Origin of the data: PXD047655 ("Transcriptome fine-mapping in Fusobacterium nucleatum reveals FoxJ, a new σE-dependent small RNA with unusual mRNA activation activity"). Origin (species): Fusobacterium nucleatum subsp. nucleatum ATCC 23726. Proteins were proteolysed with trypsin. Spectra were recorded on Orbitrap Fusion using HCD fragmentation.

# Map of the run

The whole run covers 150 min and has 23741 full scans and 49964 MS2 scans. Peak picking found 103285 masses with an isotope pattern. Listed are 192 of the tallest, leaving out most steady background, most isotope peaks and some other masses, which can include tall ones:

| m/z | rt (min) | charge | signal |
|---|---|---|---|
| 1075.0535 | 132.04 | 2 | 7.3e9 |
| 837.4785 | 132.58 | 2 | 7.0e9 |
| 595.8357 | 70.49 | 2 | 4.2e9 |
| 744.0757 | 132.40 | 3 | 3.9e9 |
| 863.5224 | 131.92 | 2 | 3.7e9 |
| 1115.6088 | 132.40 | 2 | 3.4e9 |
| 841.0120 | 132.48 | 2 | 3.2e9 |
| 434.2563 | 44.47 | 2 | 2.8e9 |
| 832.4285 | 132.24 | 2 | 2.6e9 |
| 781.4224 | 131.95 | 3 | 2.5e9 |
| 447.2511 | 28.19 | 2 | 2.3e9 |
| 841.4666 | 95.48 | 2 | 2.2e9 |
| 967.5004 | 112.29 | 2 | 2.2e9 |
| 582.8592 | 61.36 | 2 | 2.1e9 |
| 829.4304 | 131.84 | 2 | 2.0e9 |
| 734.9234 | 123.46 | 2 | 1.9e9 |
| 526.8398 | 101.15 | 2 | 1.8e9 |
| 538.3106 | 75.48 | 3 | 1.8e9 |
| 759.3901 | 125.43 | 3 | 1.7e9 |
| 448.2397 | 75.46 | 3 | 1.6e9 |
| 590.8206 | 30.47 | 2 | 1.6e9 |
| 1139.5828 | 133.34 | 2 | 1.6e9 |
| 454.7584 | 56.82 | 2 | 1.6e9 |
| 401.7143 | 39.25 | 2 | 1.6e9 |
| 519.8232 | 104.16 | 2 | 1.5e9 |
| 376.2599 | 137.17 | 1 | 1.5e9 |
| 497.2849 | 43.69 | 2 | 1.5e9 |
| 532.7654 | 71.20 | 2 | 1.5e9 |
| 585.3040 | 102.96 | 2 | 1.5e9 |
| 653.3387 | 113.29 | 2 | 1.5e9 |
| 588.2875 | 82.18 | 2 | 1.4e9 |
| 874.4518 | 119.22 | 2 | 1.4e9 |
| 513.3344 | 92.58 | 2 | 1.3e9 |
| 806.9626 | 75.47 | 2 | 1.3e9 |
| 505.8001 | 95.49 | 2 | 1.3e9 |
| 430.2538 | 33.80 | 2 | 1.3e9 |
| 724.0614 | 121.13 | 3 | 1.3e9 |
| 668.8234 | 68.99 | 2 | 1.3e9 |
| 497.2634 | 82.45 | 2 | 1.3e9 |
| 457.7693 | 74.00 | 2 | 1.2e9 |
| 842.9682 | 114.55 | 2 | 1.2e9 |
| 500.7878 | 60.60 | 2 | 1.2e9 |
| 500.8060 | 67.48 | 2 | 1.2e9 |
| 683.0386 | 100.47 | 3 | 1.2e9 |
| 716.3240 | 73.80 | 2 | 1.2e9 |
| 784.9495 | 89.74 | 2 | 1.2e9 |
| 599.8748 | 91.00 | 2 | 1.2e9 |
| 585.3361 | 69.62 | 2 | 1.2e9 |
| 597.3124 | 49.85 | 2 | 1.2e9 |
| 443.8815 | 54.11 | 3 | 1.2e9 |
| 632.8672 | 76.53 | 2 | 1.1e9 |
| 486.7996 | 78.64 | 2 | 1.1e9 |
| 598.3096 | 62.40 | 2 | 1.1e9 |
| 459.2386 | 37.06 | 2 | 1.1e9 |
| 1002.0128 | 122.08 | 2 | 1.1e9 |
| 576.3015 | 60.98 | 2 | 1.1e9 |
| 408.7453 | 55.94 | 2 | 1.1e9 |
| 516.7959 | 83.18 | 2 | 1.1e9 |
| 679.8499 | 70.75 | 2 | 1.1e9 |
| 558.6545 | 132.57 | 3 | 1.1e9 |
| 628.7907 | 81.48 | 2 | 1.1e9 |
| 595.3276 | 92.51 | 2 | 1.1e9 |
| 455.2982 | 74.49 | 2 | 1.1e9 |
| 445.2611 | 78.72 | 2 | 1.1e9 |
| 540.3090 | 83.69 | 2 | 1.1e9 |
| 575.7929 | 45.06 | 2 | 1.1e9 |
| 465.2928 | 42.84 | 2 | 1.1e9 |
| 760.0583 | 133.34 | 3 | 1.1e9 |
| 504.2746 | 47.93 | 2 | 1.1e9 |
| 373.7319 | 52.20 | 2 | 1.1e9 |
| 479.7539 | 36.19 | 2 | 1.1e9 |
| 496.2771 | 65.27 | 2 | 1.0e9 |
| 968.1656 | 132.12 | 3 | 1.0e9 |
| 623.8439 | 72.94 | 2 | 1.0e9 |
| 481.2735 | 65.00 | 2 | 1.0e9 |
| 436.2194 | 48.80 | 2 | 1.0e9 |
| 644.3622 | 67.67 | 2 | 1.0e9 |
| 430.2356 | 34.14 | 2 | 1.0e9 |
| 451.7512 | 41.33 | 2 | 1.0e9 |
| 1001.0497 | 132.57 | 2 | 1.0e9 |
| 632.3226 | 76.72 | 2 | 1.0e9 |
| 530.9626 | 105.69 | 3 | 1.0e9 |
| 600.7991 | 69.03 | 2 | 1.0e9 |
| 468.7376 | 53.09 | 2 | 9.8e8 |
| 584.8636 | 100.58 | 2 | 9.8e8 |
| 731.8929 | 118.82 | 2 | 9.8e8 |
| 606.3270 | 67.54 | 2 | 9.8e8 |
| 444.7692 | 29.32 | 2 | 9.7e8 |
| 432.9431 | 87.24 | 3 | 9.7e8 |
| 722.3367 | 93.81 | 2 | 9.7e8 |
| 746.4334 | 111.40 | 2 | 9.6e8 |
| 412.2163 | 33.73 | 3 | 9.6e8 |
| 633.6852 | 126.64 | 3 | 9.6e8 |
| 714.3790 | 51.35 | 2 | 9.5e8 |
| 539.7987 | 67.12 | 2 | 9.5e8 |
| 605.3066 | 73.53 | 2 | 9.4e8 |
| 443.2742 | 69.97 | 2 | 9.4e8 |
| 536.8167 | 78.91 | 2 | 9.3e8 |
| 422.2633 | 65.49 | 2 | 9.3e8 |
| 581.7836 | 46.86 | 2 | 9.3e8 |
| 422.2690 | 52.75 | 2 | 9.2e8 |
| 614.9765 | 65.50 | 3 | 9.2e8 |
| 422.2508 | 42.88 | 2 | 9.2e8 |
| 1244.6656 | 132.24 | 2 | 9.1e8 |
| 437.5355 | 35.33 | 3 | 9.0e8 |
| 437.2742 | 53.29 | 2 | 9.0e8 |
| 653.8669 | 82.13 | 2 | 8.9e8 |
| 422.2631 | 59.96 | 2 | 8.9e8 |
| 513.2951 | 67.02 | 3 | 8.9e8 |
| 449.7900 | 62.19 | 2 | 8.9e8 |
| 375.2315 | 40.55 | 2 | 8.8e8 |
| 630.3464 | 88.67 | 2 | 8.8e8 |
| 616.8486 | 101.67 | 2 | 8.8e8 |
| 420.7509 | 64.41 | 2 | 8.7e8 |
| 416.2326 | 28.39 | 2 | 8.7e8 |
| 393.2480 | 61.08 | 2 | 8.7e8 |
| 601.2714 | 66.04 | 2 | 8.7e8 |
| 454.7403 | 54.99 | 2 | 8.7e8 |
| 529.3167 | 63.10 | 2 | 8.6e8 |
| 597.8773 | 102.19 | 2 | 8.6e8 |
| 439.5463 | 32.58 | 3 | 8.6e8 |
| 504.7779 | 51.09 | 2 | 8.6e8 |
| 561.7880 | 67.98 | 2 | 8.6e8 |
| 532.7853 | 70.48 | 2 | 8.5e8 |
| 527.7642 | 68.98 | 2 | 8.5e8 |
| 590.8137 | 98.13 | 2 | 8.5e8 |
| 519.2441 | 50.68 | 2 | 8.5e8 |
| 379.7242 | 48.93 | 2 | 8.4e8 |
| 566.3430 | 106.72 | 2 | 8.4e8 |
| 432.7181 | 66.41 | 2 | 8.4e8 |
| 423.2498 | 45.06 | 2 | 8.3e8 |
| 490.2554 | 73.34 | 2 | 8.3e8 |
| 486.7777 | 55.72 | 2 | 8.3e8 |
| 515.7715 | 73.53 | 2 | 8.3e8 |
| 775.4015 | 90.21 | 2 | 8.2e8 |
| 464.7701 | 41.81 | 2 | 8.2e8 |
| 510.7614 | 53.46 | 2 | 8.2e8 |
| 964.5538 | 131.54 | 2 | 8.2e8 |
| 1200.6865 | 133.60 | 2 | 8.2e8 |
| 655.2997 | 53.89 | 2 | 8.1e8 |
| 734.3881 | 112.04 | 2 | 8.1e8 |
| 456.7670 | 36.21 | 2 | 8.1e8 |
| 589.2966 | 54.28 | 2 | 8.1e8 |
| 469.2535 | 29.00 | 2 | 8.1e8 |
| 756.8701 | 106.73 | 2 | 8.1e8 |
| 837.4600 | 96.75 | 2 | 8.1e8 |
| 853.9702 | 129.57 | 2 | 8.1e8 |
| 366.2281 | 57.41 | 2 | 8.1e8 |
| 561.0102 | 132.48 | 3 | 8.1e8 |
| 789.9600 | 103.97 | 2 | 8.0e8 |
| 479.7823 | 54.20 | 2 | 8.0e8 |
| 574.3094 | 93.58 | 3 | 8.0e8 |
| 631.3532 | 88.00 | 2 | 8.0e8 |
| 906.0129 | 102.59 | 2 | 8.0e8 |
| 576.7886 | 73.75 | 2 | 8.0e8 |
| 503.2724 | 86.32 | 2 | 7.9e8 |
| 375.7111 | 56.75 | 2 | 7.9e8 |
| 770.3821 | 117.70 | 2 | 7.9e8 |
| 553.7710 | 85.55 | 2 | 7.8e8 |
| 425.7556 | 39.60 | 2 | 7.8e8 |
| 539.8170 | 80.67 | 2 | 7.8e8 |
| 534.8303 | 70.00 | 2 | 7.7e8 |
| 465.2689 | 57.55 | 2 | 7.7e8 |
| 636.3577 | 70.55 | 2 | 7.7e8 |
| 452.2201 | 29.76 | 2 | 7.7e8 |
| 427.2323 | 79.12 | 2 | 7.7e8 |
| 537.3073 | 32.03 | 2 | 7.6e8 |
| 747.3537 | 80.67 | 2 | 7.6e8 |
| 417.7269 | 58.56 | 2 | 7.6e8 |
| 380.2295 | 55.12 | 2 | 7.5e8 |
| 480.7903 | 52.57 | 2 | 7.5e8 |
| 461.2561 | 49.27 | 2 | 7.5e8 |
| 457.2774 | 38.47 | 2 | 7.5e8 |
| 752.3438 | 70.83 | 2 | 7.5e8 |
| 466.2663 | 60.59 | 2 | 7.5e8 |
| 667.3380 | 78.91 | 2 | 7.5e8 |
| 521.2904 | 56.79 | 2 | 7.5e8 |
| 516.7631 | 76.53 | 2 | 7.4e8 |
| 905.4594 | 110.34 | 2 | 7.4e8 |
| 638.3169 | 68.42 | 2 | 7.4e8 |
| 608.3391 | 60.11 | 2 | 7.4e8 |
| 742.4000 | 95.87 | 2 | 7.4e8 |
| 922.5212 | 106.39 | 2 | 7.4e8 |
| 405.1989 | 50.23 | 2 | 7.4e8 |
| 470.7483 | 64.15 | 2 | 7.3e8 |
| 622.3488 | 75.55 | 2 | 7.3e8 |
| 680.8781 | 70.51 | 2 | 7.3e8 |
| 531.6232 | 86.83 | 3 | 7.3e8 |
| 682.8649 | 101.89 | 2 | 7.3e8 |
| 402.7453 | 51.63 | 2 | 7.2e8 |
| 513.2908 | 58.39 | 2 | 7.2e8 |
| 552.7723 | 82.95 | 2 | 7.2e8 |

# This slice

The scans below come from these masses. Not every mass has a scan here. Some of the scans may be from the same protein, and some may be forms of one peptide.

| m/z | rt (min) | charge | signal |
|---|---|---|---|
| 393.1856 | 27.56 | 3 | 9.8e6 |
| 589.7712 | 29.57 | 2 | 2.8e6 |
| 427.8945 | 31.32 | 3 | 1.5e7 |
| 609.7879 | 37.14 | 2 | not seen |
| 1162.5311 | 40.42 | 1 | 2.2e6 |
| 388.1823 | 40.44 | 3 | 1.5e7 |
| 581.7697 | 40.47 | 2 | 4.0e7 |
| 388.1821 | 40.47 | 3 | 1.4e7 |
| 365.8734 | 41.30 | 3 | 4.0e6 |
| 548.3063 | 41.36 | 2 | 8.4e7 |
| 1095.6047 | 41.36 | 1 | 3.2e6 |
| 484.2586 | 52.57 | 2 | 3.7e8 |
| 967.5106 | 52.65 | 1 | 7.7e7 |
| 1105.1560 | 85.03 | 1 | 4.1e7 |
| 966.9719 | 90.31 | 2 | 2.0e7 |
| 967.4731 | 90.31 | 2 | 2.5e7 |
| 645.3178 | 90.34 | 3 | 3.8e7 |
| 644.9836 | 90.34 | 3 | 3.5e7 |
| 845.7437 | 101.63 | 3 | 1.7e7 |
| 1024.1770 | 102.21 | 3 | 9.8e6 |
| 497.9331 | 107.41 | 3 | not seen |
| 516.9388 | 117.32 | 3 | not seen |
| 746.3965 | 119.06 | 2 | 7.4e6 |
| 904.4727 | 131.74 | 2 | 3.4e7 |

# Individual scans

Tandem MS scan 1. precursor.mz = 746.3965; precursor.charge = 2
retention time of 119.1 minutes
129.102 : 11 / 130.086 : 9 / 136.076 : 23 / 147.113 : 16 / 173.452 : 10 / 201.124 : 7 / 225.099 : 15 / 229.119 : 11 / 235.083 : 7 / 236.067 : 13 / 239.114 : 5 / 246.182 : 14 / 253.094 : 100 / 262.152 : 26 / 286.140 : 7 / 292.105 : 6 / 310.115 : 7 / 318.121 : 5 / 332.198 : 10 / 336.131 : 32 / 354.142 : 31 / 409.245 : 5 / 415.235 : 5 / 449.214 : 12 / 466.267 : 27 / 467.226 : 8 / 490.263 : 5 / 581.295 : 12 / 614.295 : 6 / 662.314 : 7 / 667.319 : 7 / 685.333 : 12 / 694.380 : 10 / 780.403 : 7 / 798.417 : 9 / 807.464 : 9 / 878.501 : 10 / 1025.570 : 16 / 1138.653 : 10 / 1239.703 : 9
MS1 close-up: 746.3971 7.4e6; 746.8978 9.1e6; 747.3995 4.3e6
Peptide: DHTLFALIDGYVK
Assignment confidence: confident, 99%
Next best: none in contention
From: Large ribosomal subunit protein bL27 (rpmA, Q8REI3)
Peak annotations:
b_2 253.094
b_3-H2O 336.131
b_3 354.142
y_4 466.267
imm(Y) 136.076
y_1 147.113
y_9 1025.570
a_2 225.099
y_2 246.182
y_5 581.295
b_6 685.333
b_4-H2O 449.214
y_1-H2O 129.102
internal ID 229.119
y_8 878.501
y_10 1138.653
internal LFA 332.198
y_6 694.380
y_11 1239.703
b_7 798.417
y_1-NH3 130.086
y_7 807.464
b_4 467.226
b_6-H2O 667.319
b_2-H2O 235.083
internal IDG 286.140
b_7-H2O 780.403
internal ID-CO 201.124
b_5 614.295
y_3 409.245
internal HT 239.114

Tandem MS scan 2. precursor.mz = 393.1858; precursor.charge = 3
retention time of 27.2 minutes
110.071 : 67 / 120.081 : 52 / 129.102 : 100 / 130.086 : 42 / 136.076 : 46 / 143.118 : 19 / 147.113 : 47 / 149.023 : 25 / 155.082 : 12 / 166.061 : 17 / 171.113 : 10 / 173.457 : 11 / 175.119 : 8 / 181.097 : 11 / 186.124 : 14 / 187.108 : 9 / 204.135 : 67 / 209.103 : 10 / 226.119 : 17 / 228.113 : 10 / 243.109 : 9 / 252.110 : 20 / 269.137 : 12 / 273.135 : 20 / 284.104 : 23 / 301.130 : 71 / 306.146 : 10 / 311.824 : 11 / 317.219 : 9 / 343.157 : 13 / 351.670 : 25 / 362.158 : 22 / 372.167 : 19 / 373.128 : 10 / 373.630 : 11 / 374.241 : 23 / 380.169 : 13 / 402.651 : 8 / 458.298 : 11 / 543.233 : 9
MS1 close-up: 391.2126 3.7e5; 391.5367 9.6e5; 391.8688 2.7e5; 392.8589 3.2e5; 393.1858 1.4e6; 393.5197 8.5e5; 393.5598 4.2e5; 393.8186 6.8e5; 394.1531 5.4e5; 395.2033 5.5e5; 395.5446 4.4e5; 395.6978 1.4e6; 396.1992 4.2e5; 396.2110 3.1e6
Peptide: YHAGNNM[+15.9949]GIGK
Assignment confidence: confident, 99%
Next best: none in contention
From: Large ribosomal subunit protein bL27 (rpmA, Q8REI3)
Peak annotations:
y_1-H2O 129.102
b_2 301.130
y_2 204.135
imm(H) 110.071
y_1 147.113
imm(Y) 136.076
y_1-NH3 130.086
y_4 374.241
a_2 273.135
b_3 372.167
internal GI-CO 143.118
y_2-H2O 186.124
internal HAGN 380.169
internal HA 209.103
internal GI 171.113
y_2-NH3 187.108
b_5 543.233
internal AGN 243.109
y_3 317.219

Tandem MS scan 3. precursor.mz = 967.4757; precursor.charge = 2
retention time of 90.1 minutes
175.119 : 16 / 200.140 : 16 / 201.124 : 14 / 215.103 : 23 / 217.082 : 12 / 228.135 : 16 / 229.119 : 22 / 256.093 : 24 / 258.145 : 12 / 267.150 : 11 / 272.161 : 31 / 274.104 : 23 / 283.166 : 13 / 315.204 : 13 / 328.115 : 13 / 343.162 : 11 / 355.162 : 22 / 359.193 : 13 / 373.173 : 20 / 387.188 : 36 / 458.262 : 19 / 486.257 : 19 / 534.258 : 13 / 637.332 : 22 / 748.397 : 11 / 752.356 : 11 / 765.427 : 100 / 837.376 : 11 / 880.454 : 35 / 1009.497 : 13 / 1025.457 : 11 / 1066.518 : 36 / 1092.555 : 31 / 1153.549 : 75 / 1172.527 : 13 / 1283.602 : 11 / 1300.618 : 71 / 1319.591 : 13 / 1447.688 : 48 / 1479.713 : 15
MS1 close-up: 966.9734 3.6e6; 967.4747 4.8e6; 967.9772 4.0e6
Peptide: VDTGLFFSGEN[+0.9840]GYRIEK with an M+1 precursor
Assignment confidence: likely, 70%
Next best: another sequence or form [unlikely, 30%]
From: Oxidoreductase, 2-nitropropane dioxygenase family protein (HMPREF0397_0307, D5RAS2), if the peptide is right
Peak annotations:
y_6 765.427
y_10 1153.549
y_11 1300.618
y_12 1447.688
internal DTGL 387.188
y_9 1066.518
y_7 880.454
internal TGL 272.161
internal DTG-H2O 256.093
internal DTG 274.104
b_2 215.103
b_4-H2O 355.162
b_4 373.173
a_5 458.262
b_5 486.257
y_8 1009.497
y_2-H2O 258.145
internal DT 217.082
y_11-NH3 1283.602
y_6-NH3 748.397

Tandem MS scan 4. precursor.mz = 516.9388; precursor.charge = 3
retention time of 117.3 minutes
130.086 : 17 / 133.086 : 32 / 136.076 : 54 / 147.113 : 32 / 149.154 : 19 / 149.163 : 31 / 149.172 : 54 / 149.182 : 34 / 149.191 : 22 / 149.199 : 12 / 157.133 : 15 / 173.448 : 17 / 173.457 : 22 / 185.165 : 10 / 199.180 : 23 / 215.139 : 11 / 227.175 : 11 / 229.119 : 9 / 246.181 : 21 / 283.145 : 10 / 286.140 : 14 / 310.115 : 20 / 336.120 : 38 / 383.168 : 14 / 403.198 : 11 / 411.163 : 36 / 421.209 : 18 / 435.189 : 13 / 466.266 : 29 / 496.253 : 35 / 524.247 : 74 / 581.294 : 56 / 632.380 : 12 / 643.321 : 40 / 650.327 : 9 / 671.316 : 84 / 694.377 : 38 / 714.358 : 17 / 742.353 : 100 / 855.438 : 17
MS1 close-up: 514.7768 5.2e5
Compared with scan 1, the neutral mass is about 57.02 Da heavier. The peaks in common include that scan's y_1, y_2, y_4, y_5 and y_6. Shifted by that mass: that scan's b_2 to 310.115, b_3 to 411.163, b_4 to 524.247, b_5 to 671.316, b_6 to 742.353.
Peptide: DH[+57.0215]TLFALIDGYVK
Assignment confidence: likely, 65%
Next best: [+57.0215]-DHTLFALIDGYVK [unlikely, 10%]; another sequence or form [unlikely, 25%]
From: Large ribosomal subunit protein bL27 (rpmA, Q8REI3), if the peptide is right
Peak annotations, taking the likeliest candidate:
b_6 742.353
b_5 671.316
b_4 524.247
y_5 581.294
imm(Y) 136.076
b_11-H2O 2+ 643.321
internal DGY 336.120
y_6 694.377
b_3 411.163
a_4 496.253
y_1 147.113
y_4 466.266
internal LI-CO 199.180
y_2 246.181
b_2 310.115
y_1-NH3 130.086
b_7 855.438
a_6 714.358
internal IDG 286.140
a_3 383.168
internal DGYV 435.189
internal TL 215.139
internal LI 227.175
internal ID 229.119

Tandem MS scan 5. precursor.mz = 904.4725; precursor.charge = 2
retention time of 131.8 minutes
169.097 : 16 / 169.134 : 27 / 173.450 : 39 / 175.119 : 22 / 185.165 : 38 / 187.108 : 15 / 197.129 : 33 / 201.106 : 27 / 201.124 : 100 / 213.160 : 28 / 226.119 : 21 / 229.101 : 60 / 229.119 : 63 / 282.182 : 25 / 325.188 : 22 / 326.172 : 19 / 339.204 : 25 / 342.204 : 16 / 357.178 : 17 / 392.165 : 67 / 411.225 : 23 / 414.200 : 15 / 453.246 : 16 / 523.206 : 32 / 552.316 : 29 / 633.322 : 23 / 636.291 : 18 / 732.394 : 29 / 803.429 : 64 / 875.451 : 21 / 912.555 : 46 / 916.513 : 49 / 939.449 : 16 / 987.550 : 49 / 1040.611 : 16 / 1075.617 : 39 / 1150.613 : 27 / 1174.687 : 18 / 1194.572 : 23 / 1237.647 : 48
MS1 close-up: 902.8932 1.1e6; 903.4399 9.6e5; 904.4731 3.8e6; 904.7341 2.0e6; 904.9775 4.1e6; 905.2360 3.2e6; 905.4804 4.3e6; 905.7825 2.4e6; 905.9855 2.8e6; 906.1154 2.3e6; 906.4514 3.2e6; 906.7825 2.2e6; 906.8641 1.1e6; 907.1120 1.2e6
Peptide: LVSVEDLINELM[+15.9949]TSTK
Assignment confidence: possible, 60%
Next best: another sequence or form [possible, 40%]
From: Oxidoreductase, 2-nitropropane dioxygenase family protein (HMPREF0397_0307, D5RAS2), if the peptide is right
Peak annotations:
a_2 185.165
b_2 213.160
b_3-H2O 282.182
y_8-CH4SO 875.451
y_8 939.449

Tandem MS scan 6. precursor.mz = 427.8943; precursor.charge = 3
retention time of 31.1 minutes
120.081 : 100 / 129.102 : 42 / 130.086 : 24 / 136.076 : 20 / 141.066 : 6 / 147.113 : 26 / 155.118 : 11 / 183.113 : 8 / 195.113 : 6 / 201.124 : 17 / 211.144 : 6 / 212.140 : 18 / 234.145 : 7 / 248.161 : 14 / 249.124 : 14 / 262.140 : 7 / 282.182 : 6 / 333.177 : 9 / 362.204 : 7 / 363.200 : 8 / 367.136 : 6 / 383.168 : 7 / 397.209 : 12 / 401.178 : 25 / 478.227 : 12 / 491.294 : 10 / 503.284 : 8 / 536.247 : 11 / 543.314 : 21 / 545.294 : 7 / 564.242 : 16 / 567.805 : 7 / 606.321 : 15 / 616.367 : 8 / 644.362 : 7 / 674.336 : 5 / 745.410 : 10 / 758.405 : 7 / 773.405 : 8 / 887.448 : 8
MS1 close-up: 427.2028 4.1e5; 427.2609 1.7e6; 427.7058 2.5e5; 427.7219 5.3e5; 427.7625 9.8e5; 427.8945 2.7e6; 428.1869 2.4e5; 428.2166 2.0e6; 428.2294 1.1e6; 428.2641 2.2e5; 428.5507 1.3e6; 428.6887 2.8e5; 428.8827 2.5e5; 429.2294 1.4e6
Peptide: DKTVDKATEFK
Assignment confidence: possible, 55%
Next best: another sequence or form [possible, 45%]
From: Uncharacterized protein (DNF10_03200, A0A323UB16), if the peptide is right
Peak annotations:
imm(F) 120.081
y_1-H2O 129.102
y_1 147.113
y_1-NH3 130.086
b_7 758.405
y_6 2+ 362.204

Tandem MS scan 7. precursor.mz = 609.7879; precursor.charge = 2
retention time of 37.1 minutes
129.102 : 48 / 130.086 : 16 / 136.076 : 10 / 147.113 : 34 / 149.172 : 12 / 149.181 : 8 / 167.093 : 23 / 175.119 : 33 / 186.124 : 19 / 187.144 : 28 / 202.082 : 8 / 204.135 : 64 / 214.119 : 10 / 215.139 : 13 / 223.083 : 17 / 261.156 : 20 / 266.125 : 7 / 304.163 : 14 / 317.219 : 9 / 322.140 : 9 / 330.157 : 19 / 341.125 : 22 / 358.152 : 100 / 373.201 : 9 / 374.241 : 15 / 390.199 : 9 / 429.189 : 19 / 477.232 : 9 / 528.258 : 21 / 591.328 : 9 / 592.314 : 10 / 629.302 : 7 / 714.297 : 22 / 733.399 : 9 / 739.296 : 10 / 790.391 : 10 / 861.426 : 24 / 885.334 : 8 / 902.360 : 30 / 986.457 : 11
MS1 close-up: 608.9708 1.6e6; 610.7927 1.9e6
Against scan 2, the neutral mass is about 41.03 Da heavier. Recurring here: that scan's y_1, y_2, y_3 and y_4.
Peptide: YH[+57.0215]AGNNMGIGK
Assignment confidence: likely, 70%
Next best: another sequence or form [unlikely, 30%]
From: Large ribosomal subunit protein bL27 (rpmA, Q8REI3), if the peptide is right
Peak annotations:
b_2 358.152
y_2 204.135
y_1-H2O 129.102
y_1 147.113
b_8 902.360
y_9 861.426
b_6 714.297
y_10 2+ 528.258
y_2-H2O 186.124
a_2 330.157
b_3 429.189
y_1-NH3 130.086
y_4 374.241
y_8 790.391
imm(Y) 136.076
y_3 317.219
b_8-NH3 885.334
internal H[+57.0215]A 266.125

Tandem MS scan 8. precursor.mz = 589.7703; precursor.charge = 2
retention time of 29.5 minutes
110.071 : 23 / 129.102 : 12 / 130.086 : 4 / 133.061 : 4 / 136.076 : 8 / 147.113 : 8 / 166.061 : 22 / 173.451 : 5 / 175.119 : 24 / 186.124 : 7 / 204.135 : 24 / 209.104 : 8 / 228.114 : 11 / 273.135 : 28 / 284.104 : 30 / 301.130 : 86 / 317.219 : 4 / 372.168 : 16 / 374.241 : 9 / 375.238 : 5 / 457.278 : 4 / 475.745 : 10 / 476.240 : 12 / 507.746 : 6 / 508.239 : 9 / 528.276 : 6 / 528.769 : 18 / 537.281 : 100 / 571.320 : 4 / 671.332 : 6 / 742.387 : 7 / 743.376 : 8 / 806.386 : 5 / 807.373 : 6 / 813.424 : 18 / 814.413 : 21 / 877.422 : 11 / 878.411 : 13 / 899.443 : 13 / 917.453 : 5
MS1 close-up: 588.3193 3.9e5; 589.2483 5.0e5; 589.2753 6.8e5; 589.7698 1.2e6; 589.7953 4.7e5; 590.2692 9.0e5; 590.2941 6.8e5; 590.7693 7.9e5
Peptide: YHAGN[+0.9840]NM[+15.9949]GIGK
Assignment confidence: possible, 45%
Next best: YHAGNN[+0.9840]M[+15.9949]GIGK [unlikely, 30%]; YHAGNNM[+15.9949]GIGK with an M+1 precursor [unlikely, 20%]
From: Large ribosomal subunit protein bL27 (rpmA, Q8REI3)
Peak annotations, taking the likeliest candidate:
b_2 301.130
a_2 273.135
y_2 204.135
imm(H) 110.071
y_9-CH4SO 814.413
b_3 372.168
y_9 878.411
y_1-H2O 129.102
y_10-CH4SO 2+ 476.240
y_4 374.241
y_10 2+ 508.239
y_1 147.113
y_8-CH4SO 743.376
imm(Y) 136.076
y_2-H2O 186.124
y_8 807.373
y_6-CH4SO 571.320
y_5-CH4SO 457.278
y_1-NH3 130.086
y_3 317.219

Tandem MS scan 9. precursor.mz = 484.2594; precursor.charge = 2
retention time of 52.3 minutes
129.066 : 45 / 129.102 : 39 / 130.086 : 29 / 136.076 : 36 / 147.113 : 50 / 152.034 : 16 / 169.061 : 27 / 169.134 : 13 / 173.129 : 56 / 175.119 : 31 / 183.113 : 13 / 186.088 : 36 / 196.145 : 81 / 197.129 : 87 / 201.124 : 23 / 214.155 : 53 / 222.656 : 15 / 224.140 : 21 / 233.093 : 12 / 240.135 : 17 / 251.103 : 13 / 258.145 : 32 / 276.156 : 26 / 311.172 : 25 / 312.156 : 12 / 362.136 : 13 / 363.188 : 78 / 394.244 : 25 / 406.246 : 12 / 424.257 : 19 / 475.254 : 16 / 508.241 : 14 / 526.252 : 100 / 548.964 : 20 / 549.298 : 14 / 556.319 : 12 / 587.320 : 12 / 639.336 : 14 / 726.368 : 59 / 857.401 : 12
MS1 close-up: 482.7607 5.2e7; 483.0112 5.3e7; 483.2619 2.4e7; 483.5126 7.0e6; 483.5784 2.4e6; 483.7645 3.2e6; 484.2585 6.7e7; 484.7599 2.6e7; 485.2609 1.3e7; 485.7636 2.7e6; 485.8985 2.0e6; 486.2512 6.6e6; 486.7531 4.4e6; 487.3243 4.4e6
Peptide: QISIYSEK
Assignment confidence: confident, 99%
Next best: none in contention
From: Large ribosomal subunit protein bL27 (rpmA, Q8REI3)
Peak annotations:
y_4 526.252
y_3 363.188
y_6 726.368
internal IS-CO 173.129
a_2 214.155
y_1 147.113
y_1-H2O 129.102
imm(Y) 136.076
y_2-H2O 258.145
y_1-NH3 130.086
y_2 276.156
b_3-H2O 311.172
internal IS 201.124
b_2-H2O 224.140
b_4-H2O 424.257
prec-H2O 2+ 475.254
y_4-H2O 508.241
y_5 639.336
internal IS-H2O 183.113
internal YS 251.103
internal YS-H2O 233.093
b_3-NH3 312.156
b_5-H2O 587.320

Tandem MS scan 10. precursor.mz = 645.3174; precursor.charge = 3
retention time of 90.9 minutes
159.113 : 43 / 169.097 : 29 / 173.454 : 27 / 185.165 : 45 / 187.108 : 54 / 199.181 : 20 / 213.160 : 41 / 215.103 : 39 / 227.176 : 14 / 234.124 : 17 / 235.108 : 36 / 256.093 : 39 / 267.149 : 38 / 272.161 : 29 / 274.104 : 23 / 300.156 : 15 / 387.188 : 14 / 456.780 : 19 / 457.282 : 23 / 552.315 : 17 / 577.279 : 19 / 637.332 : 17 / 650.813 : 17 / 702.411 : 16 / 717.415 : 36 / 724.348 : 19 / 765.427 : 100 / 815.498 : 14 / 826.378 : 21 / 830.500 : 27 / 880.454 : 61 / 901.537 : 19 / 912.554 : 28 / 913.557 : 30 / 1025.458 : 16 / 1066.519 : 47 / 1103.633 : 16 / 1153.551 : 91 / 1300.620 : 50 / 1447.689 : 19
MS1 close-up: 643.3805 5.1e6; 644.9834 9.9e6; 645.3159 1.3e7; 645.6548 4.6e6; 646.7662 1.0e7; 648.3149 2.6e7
Peptide: VDTGLFFSGEN[+0.9840]GYRIEK with an M+1 precursor
Assignment confidence: unlikely, 30%
Next best: another sequence or form [likely, 70%]
From: Oxidoreductase, 2-nitropropane dioxygenase family protein (HMPREF0397_0307, D5RAS2), if the peptide is right
Peak annotations:
y_6 765.427
y_10 1153.551
y_7 880.454
a_2 187.108
y_11 1300.620
y_9 1066.519
b_2 215.103
internal DTG-H2O 256.093
internal FS 235.108
internal TGL 272.161
internal DTG 274.104
y_12 2+ 724.348
y_10 2+ 577.279
y_12 1447.689
y_11 2+ 650.813
internal DTGL 387.188

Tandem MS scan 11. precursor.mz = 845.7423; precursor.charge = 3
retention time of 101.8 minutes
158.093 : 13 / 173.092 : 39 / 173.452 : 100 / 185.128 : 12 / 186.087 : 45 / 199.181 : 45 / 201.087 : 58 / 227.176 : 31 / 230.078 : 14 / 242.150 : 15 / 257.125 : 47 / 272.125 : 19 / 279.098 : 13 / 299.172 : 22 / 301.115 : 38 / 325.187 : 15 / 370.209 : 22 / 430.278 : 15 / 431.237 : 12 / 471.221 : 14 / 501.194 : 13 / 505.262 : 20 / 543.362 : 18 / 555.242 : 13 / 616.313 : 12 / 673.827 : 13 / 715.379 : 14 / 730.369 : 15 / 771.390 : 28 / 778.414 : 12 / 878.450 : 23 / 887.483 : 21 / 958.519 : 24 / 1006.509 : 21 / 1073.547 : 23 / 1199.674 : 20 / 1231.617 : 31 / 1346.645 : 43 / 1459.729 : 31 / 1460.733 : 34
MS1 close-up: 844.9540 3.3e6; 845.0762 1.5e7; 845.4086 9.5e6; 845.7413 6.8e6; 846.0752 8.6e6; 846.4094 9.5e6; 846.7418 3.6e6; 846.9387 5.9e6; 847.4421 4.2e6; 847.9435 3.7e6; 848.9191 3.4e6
Peptide: no reliable match

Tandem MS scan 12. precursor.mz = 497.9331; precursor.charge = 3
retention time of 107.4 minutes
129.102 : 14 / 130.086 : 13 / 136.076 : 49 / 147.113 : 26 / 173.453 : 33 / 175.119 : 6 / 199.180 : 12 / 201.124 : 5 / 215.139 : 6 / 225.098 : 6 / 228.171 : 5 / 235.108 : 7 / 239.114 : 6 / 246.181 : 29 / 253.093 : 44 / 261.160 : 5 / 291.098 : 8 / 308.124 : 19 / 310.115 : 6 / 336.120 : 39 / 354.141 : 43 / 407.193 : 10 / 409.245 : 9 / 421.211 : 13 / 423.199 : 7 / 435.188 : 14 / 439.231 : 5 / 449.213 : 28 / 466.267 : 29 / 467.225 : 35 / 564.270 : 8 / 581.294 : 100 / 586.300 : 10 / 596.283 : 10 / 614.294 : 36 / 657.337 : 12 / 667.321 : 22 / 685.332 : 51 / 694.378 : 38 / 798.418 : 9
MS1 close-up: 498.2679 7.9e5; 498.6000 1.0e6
The same neutral mass as scan 1, in a different charge state, but 12 min earlier. The peaks in common include scan 1's b_6, b_7, y_1, y_2, y_3, y_4, y_5 and y_6.
Peptide: DHTLFALIDGYVK
Assignment confidence: confident, 99%
Next best: none in contention
From: Large ribosomal subunit protein bL27 (rpmA, Q8REI3)
Peak annotations:
y_5 581.294
b_6 685.332
imm(Y) 136.076
b_2 253.093
b_3 354.141
internal DGY 336.120
y_6 694.378
b_5 614.294
b_4 467.225
y_4 466.267
y_2 246.181
b_4-H2O 449.213
y_1 147.113
b_6-H2O 667.321
y_1-H2O 129.102
internal DGYV 435.188
y_1-NH3 130.086
a_6 657.337
a_5 586.300
b_5-H2O 596.283
y_3 409.245
b_7 798.418
y_5-NH3 564.270
internal HT 239.114
a_2 225.098
internal TL 215.139
y_2-H2O 228.171
a_4 439.231
internal LF 261.160

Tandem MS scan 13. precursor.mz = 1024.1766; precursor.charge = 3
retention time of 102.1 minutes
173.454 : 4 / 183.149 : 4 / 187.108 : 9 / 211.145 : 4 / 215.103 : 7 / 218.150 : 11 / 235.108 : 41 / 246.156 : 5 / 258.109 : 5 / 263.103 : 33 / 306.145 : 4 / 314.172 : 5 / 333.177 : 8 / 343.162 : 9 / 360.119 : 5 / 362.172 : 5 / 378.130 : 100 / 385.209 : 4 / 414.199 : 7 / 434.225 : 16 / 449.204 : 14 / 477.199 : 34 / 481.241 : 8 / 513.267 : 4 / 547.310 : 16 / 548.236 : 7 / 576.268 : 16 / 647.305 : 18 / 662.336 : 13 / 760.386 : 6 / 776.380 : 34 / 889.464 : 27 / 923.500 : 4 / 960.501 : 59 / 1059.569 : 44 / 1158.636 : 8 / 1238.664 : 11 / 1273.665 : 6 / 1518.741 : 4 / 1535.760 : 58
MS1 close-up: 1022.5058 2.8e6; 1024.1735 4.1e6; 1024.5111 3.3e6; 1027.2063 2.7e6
Peptide: no peptide assigned

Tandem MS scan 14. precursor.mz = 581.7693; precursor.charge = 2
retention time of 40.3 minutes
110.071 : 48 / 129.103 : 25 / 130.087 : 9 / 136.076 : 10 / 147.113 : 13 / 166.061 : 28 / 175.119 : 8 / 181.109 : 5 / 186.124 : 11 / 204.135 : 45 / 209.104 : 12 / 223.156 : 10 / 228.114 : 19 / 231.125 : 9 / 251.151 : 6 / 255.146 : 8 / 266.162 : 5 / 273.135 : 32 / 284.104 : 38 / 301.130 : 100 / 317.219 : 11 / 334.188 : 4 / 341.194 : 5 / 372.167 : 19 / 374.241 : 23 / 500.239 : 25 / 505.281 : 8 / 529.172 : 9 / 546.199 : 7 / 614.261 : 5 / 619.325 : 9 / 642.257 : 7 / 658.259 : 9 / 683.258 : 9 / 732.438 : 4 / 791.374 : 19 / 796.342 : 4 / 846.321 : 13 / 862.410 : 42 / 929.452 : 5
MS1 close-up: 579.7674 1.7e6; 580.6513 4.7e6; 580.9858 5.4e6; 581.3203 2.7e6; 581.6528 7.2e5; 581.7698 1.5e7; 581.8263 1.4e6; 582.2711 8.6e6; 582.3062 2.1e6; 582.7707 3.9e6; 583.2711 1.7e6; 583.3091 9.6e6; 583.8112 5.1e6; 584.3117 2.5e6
Against scan 2, the neutral mass is about 15.01 Da lighter. Shared peaks include that scan's b_2, b_3, y_1, y_2, y_3 and y_4.
Peptide: YHAGN[+0.9840]NMGIGK
Assignment confidence: probable, 85%
Next best: YHAGNN[+0.9840]MGIGK [unlikely, 10%]
From: Large ribosomal subunit protein bL27 (rpmA, Q8REI3)
Peak annotations, taking the likeliest candidate:
b_2 301.130
imm(H) 110.071
y_2 204.135
y_9 862.410
a_2 273.135
y_10 2+ 500.239
y_1-H2O 129.103
y_4 374.241
b_3 372.167
y_8 791.374
b_8 846.321
y_1 147.113
internal HA 209.104
y_3 317.219
y_2-H2O 186.124
imm(Y) 136.076
y_1-NH3 130.087
y_6 619.325
b_6 658.259
y_5 505.281
internal HA-CO 181.109

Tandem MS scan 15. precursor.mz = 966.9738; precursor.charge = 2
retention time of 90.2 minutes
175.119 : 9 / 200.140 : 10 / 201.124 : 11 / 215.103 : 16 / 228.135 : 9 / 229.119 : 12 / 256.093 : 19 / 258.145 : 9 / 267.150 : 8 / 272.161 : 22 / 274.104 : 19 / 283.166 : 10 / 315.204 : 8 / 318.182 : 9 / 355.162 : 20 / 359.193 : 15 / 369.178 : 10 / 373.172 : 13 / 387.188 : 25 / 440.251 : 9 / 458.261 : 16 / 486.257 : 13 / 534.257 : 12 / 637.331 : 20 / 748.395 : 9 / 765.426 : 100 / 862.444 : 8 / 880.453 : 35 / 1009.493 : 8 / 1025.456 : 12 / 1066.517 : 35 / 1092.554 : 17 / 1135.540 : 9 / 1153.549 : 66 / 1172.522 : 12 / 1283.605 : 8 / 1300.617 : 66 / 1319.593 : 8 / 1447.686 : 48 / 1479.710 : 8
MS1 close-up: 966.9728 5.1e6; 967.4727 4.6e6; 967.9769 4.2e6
Peptide: VDTGLFFSGEN[+0.9840]GYRIEK
Assignment confidence: confident, 99%
Next best: none in contention
From: Oxidoreductase, 2-nitropropane dioxygenase family protein (HMPREF0397_0307, D5RAS2)
Peak annotations:
y_6 765.426
y_11 1300.617
y_10 1153.549
y_12 1447.686
y_7 880.453
y_9 1066.517
internal DTGL 387.188
internal TGL 272.161
b_4-H2O 355.162
internal DTG-H2O 256.093
internal DTG 274.104
a_5 458.261
b_2 215.103
b_4 373.172
b_5 486.257
y_6-NH3 748.395
y_2-H2O 258.145
y_10-H2O 1135.540
internal GLF 318.182
y_7-H2O 862.444
y_8 1009.493

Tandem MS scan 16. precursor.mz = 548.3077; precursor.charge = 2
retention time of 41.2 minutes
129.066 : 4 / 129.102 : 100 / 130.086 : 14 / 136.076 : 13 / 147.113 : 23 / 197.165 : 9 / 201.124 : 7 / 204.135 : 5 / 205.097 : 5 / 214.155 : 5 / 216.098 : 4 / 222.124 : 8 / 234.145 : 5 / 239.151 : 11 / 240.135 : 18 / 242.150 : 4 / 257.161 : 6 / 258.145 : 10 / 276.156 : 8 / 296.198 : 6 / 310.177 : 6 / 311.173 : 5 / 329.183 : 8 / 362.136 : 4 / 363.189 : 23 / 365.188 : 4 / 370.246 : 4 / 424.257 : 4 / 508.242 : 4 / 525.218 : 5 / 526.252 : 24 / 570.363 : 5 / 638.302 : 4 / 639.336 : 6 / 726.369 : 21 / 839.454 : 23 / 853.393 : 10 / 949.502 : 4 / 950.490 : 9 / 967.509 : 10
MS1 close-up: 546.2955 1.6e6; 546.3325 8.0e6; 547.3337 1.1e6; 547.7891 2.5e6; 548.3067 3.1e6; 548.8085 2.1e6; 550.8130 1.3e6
Against scan 9, the neutral mass is about 128.10 Da heavier. The peaks in common include scan 9's y_1, y_2, y_3, y_4, y_5 and y_6.
Peptide: KQISIYSEK
Assignment confidence: confident, 99%
Next best: none in contention
From: Large ribosomal subunit protein bL27 (rpmA, Q8REI3)
Peak annotations:
y_1-H2O 129.102
y_4 526.252
y_3 363.189
y_7 839.454
y_1 147.113
y_6 726.369
b_2-NH3 240.135
y_1-NH3 130.086
imm(Y) 136.076
b_2-H2O 239.151
y_8 967.509
y_2-H2O 258.145
y_8-NH3 950.490
y_2 276.156
internal QIS 329.183
internal IS 201.124
b_2 257.161
y_5 639.336
b_5 570.363
internal QI-CO 214.155
internal QIS-H2O 311.173
b_3 370.246
y_4-H2O 508.242
internal QI 242.150
b_8 949.502

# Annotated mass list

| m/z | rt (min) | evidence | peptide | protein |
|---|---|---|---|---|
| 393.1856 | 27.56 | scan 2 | YHAGNNM[+15.9949]GIGK | rpmA |
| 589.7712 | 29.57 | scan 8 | YHAGN[+0.9840]NM[+15.9949]GIGK (modification uncertain) | rpmA |
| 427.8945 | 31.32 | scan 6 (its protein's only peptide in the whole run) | DKTVDKATEFK (uncertain) | Uncharacterized protein (A0A323UB16), if the peptide is right (rests on one peptide) |
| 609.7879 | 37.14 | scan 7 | YH[+57.0215]AGNNMGIGK (uncertain) | rpmA, if the peptide is right |
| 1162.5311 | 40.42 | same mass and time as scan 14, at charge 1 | YHAGN[+0.9840]NMGIGK (site uncertain) | rpmA |
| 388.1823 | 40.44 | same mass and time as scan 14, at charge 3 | YHAGN[+0.9840]NMGIGK (site uncertain) | rpmA |
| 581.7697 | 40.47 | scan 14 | YHAGN[+0.9840]NMGIGK (site uncertain) | rpmA |
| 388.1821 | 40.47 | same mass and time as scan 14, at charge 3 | YHAGN[+0.9840]NMGIGK (site uncertain) | rpmA |
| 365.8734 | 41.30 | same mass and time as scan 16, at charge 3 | KQISIYSEK | rpmA |
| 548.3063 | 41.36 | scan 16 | KQISIYSEK | rpmA |
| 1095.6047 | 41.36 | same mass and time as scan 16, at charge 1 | KQISIYSEK | rpmA |
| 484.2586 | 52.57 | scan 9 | QISIYSEK | rpmA |
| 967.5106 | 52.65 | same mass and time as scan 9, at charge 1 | QISIYSEK | rpmA |
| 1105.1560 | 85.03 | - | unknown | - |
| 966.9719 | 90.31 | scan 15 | VDTGLFFSGEN[+0.9840]GYRIEK | Oxidoreductase, 2-nitropropane dioxygenase family protein (D5RAS2) |
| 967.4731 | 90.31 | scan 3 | VDTGLFFSGEN[+0.9840]GYRIEK with an M+1 precursor (uncertain) | Oxidoreductase, 2-nitropropane dioxygenase family protein (D5RAS2), if the peptide is right |
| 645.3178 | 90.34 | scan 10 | VDTGLFFSGEN[+0.9840]GYRIEK with an M+1 precursor (only a guess) | Oxidoreductase, 2-nitropropane dioxygenase family protein (D5RAS2), if the peptide is right |
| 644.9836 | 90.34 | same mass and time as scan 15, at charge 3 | VDTGLFFSGEN[+0.9840]GYRIEK | Oxidoreductase, 2-nitropropane dioxygenase family protein (D5RAS2) |
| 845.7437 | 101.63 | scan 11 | unknown | - |
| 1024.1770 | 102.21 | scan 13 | unknown | - |
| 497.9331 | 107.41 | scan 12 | DHTLFALIDGYVK | rpmA |
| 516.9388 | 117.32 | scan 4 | DH[+57.0215]TLFALIDGYVK (uncertain) | rpmA, if the peptide is right |
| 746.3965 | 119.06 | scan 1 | DHTLFALIDGYVK | rpmA |
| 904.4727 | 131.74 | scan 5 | LVSVEDLINELM[+15.9949]TSTK (uncertain) | Oxidoreductase, 2-nitropropane dioxygenase family protein (D5RAS2), if the peptide is right |

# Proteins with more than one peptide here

- Scans 1, 2, 8, 9, 12, 14 and 16: 4 peptides of Large ribosomal subunit protein bL27 (rpmA, Q8REI3). These scans cover residues 54-77 and 86-94 of its 94 residues. Scans 4 and 7 may belong here too.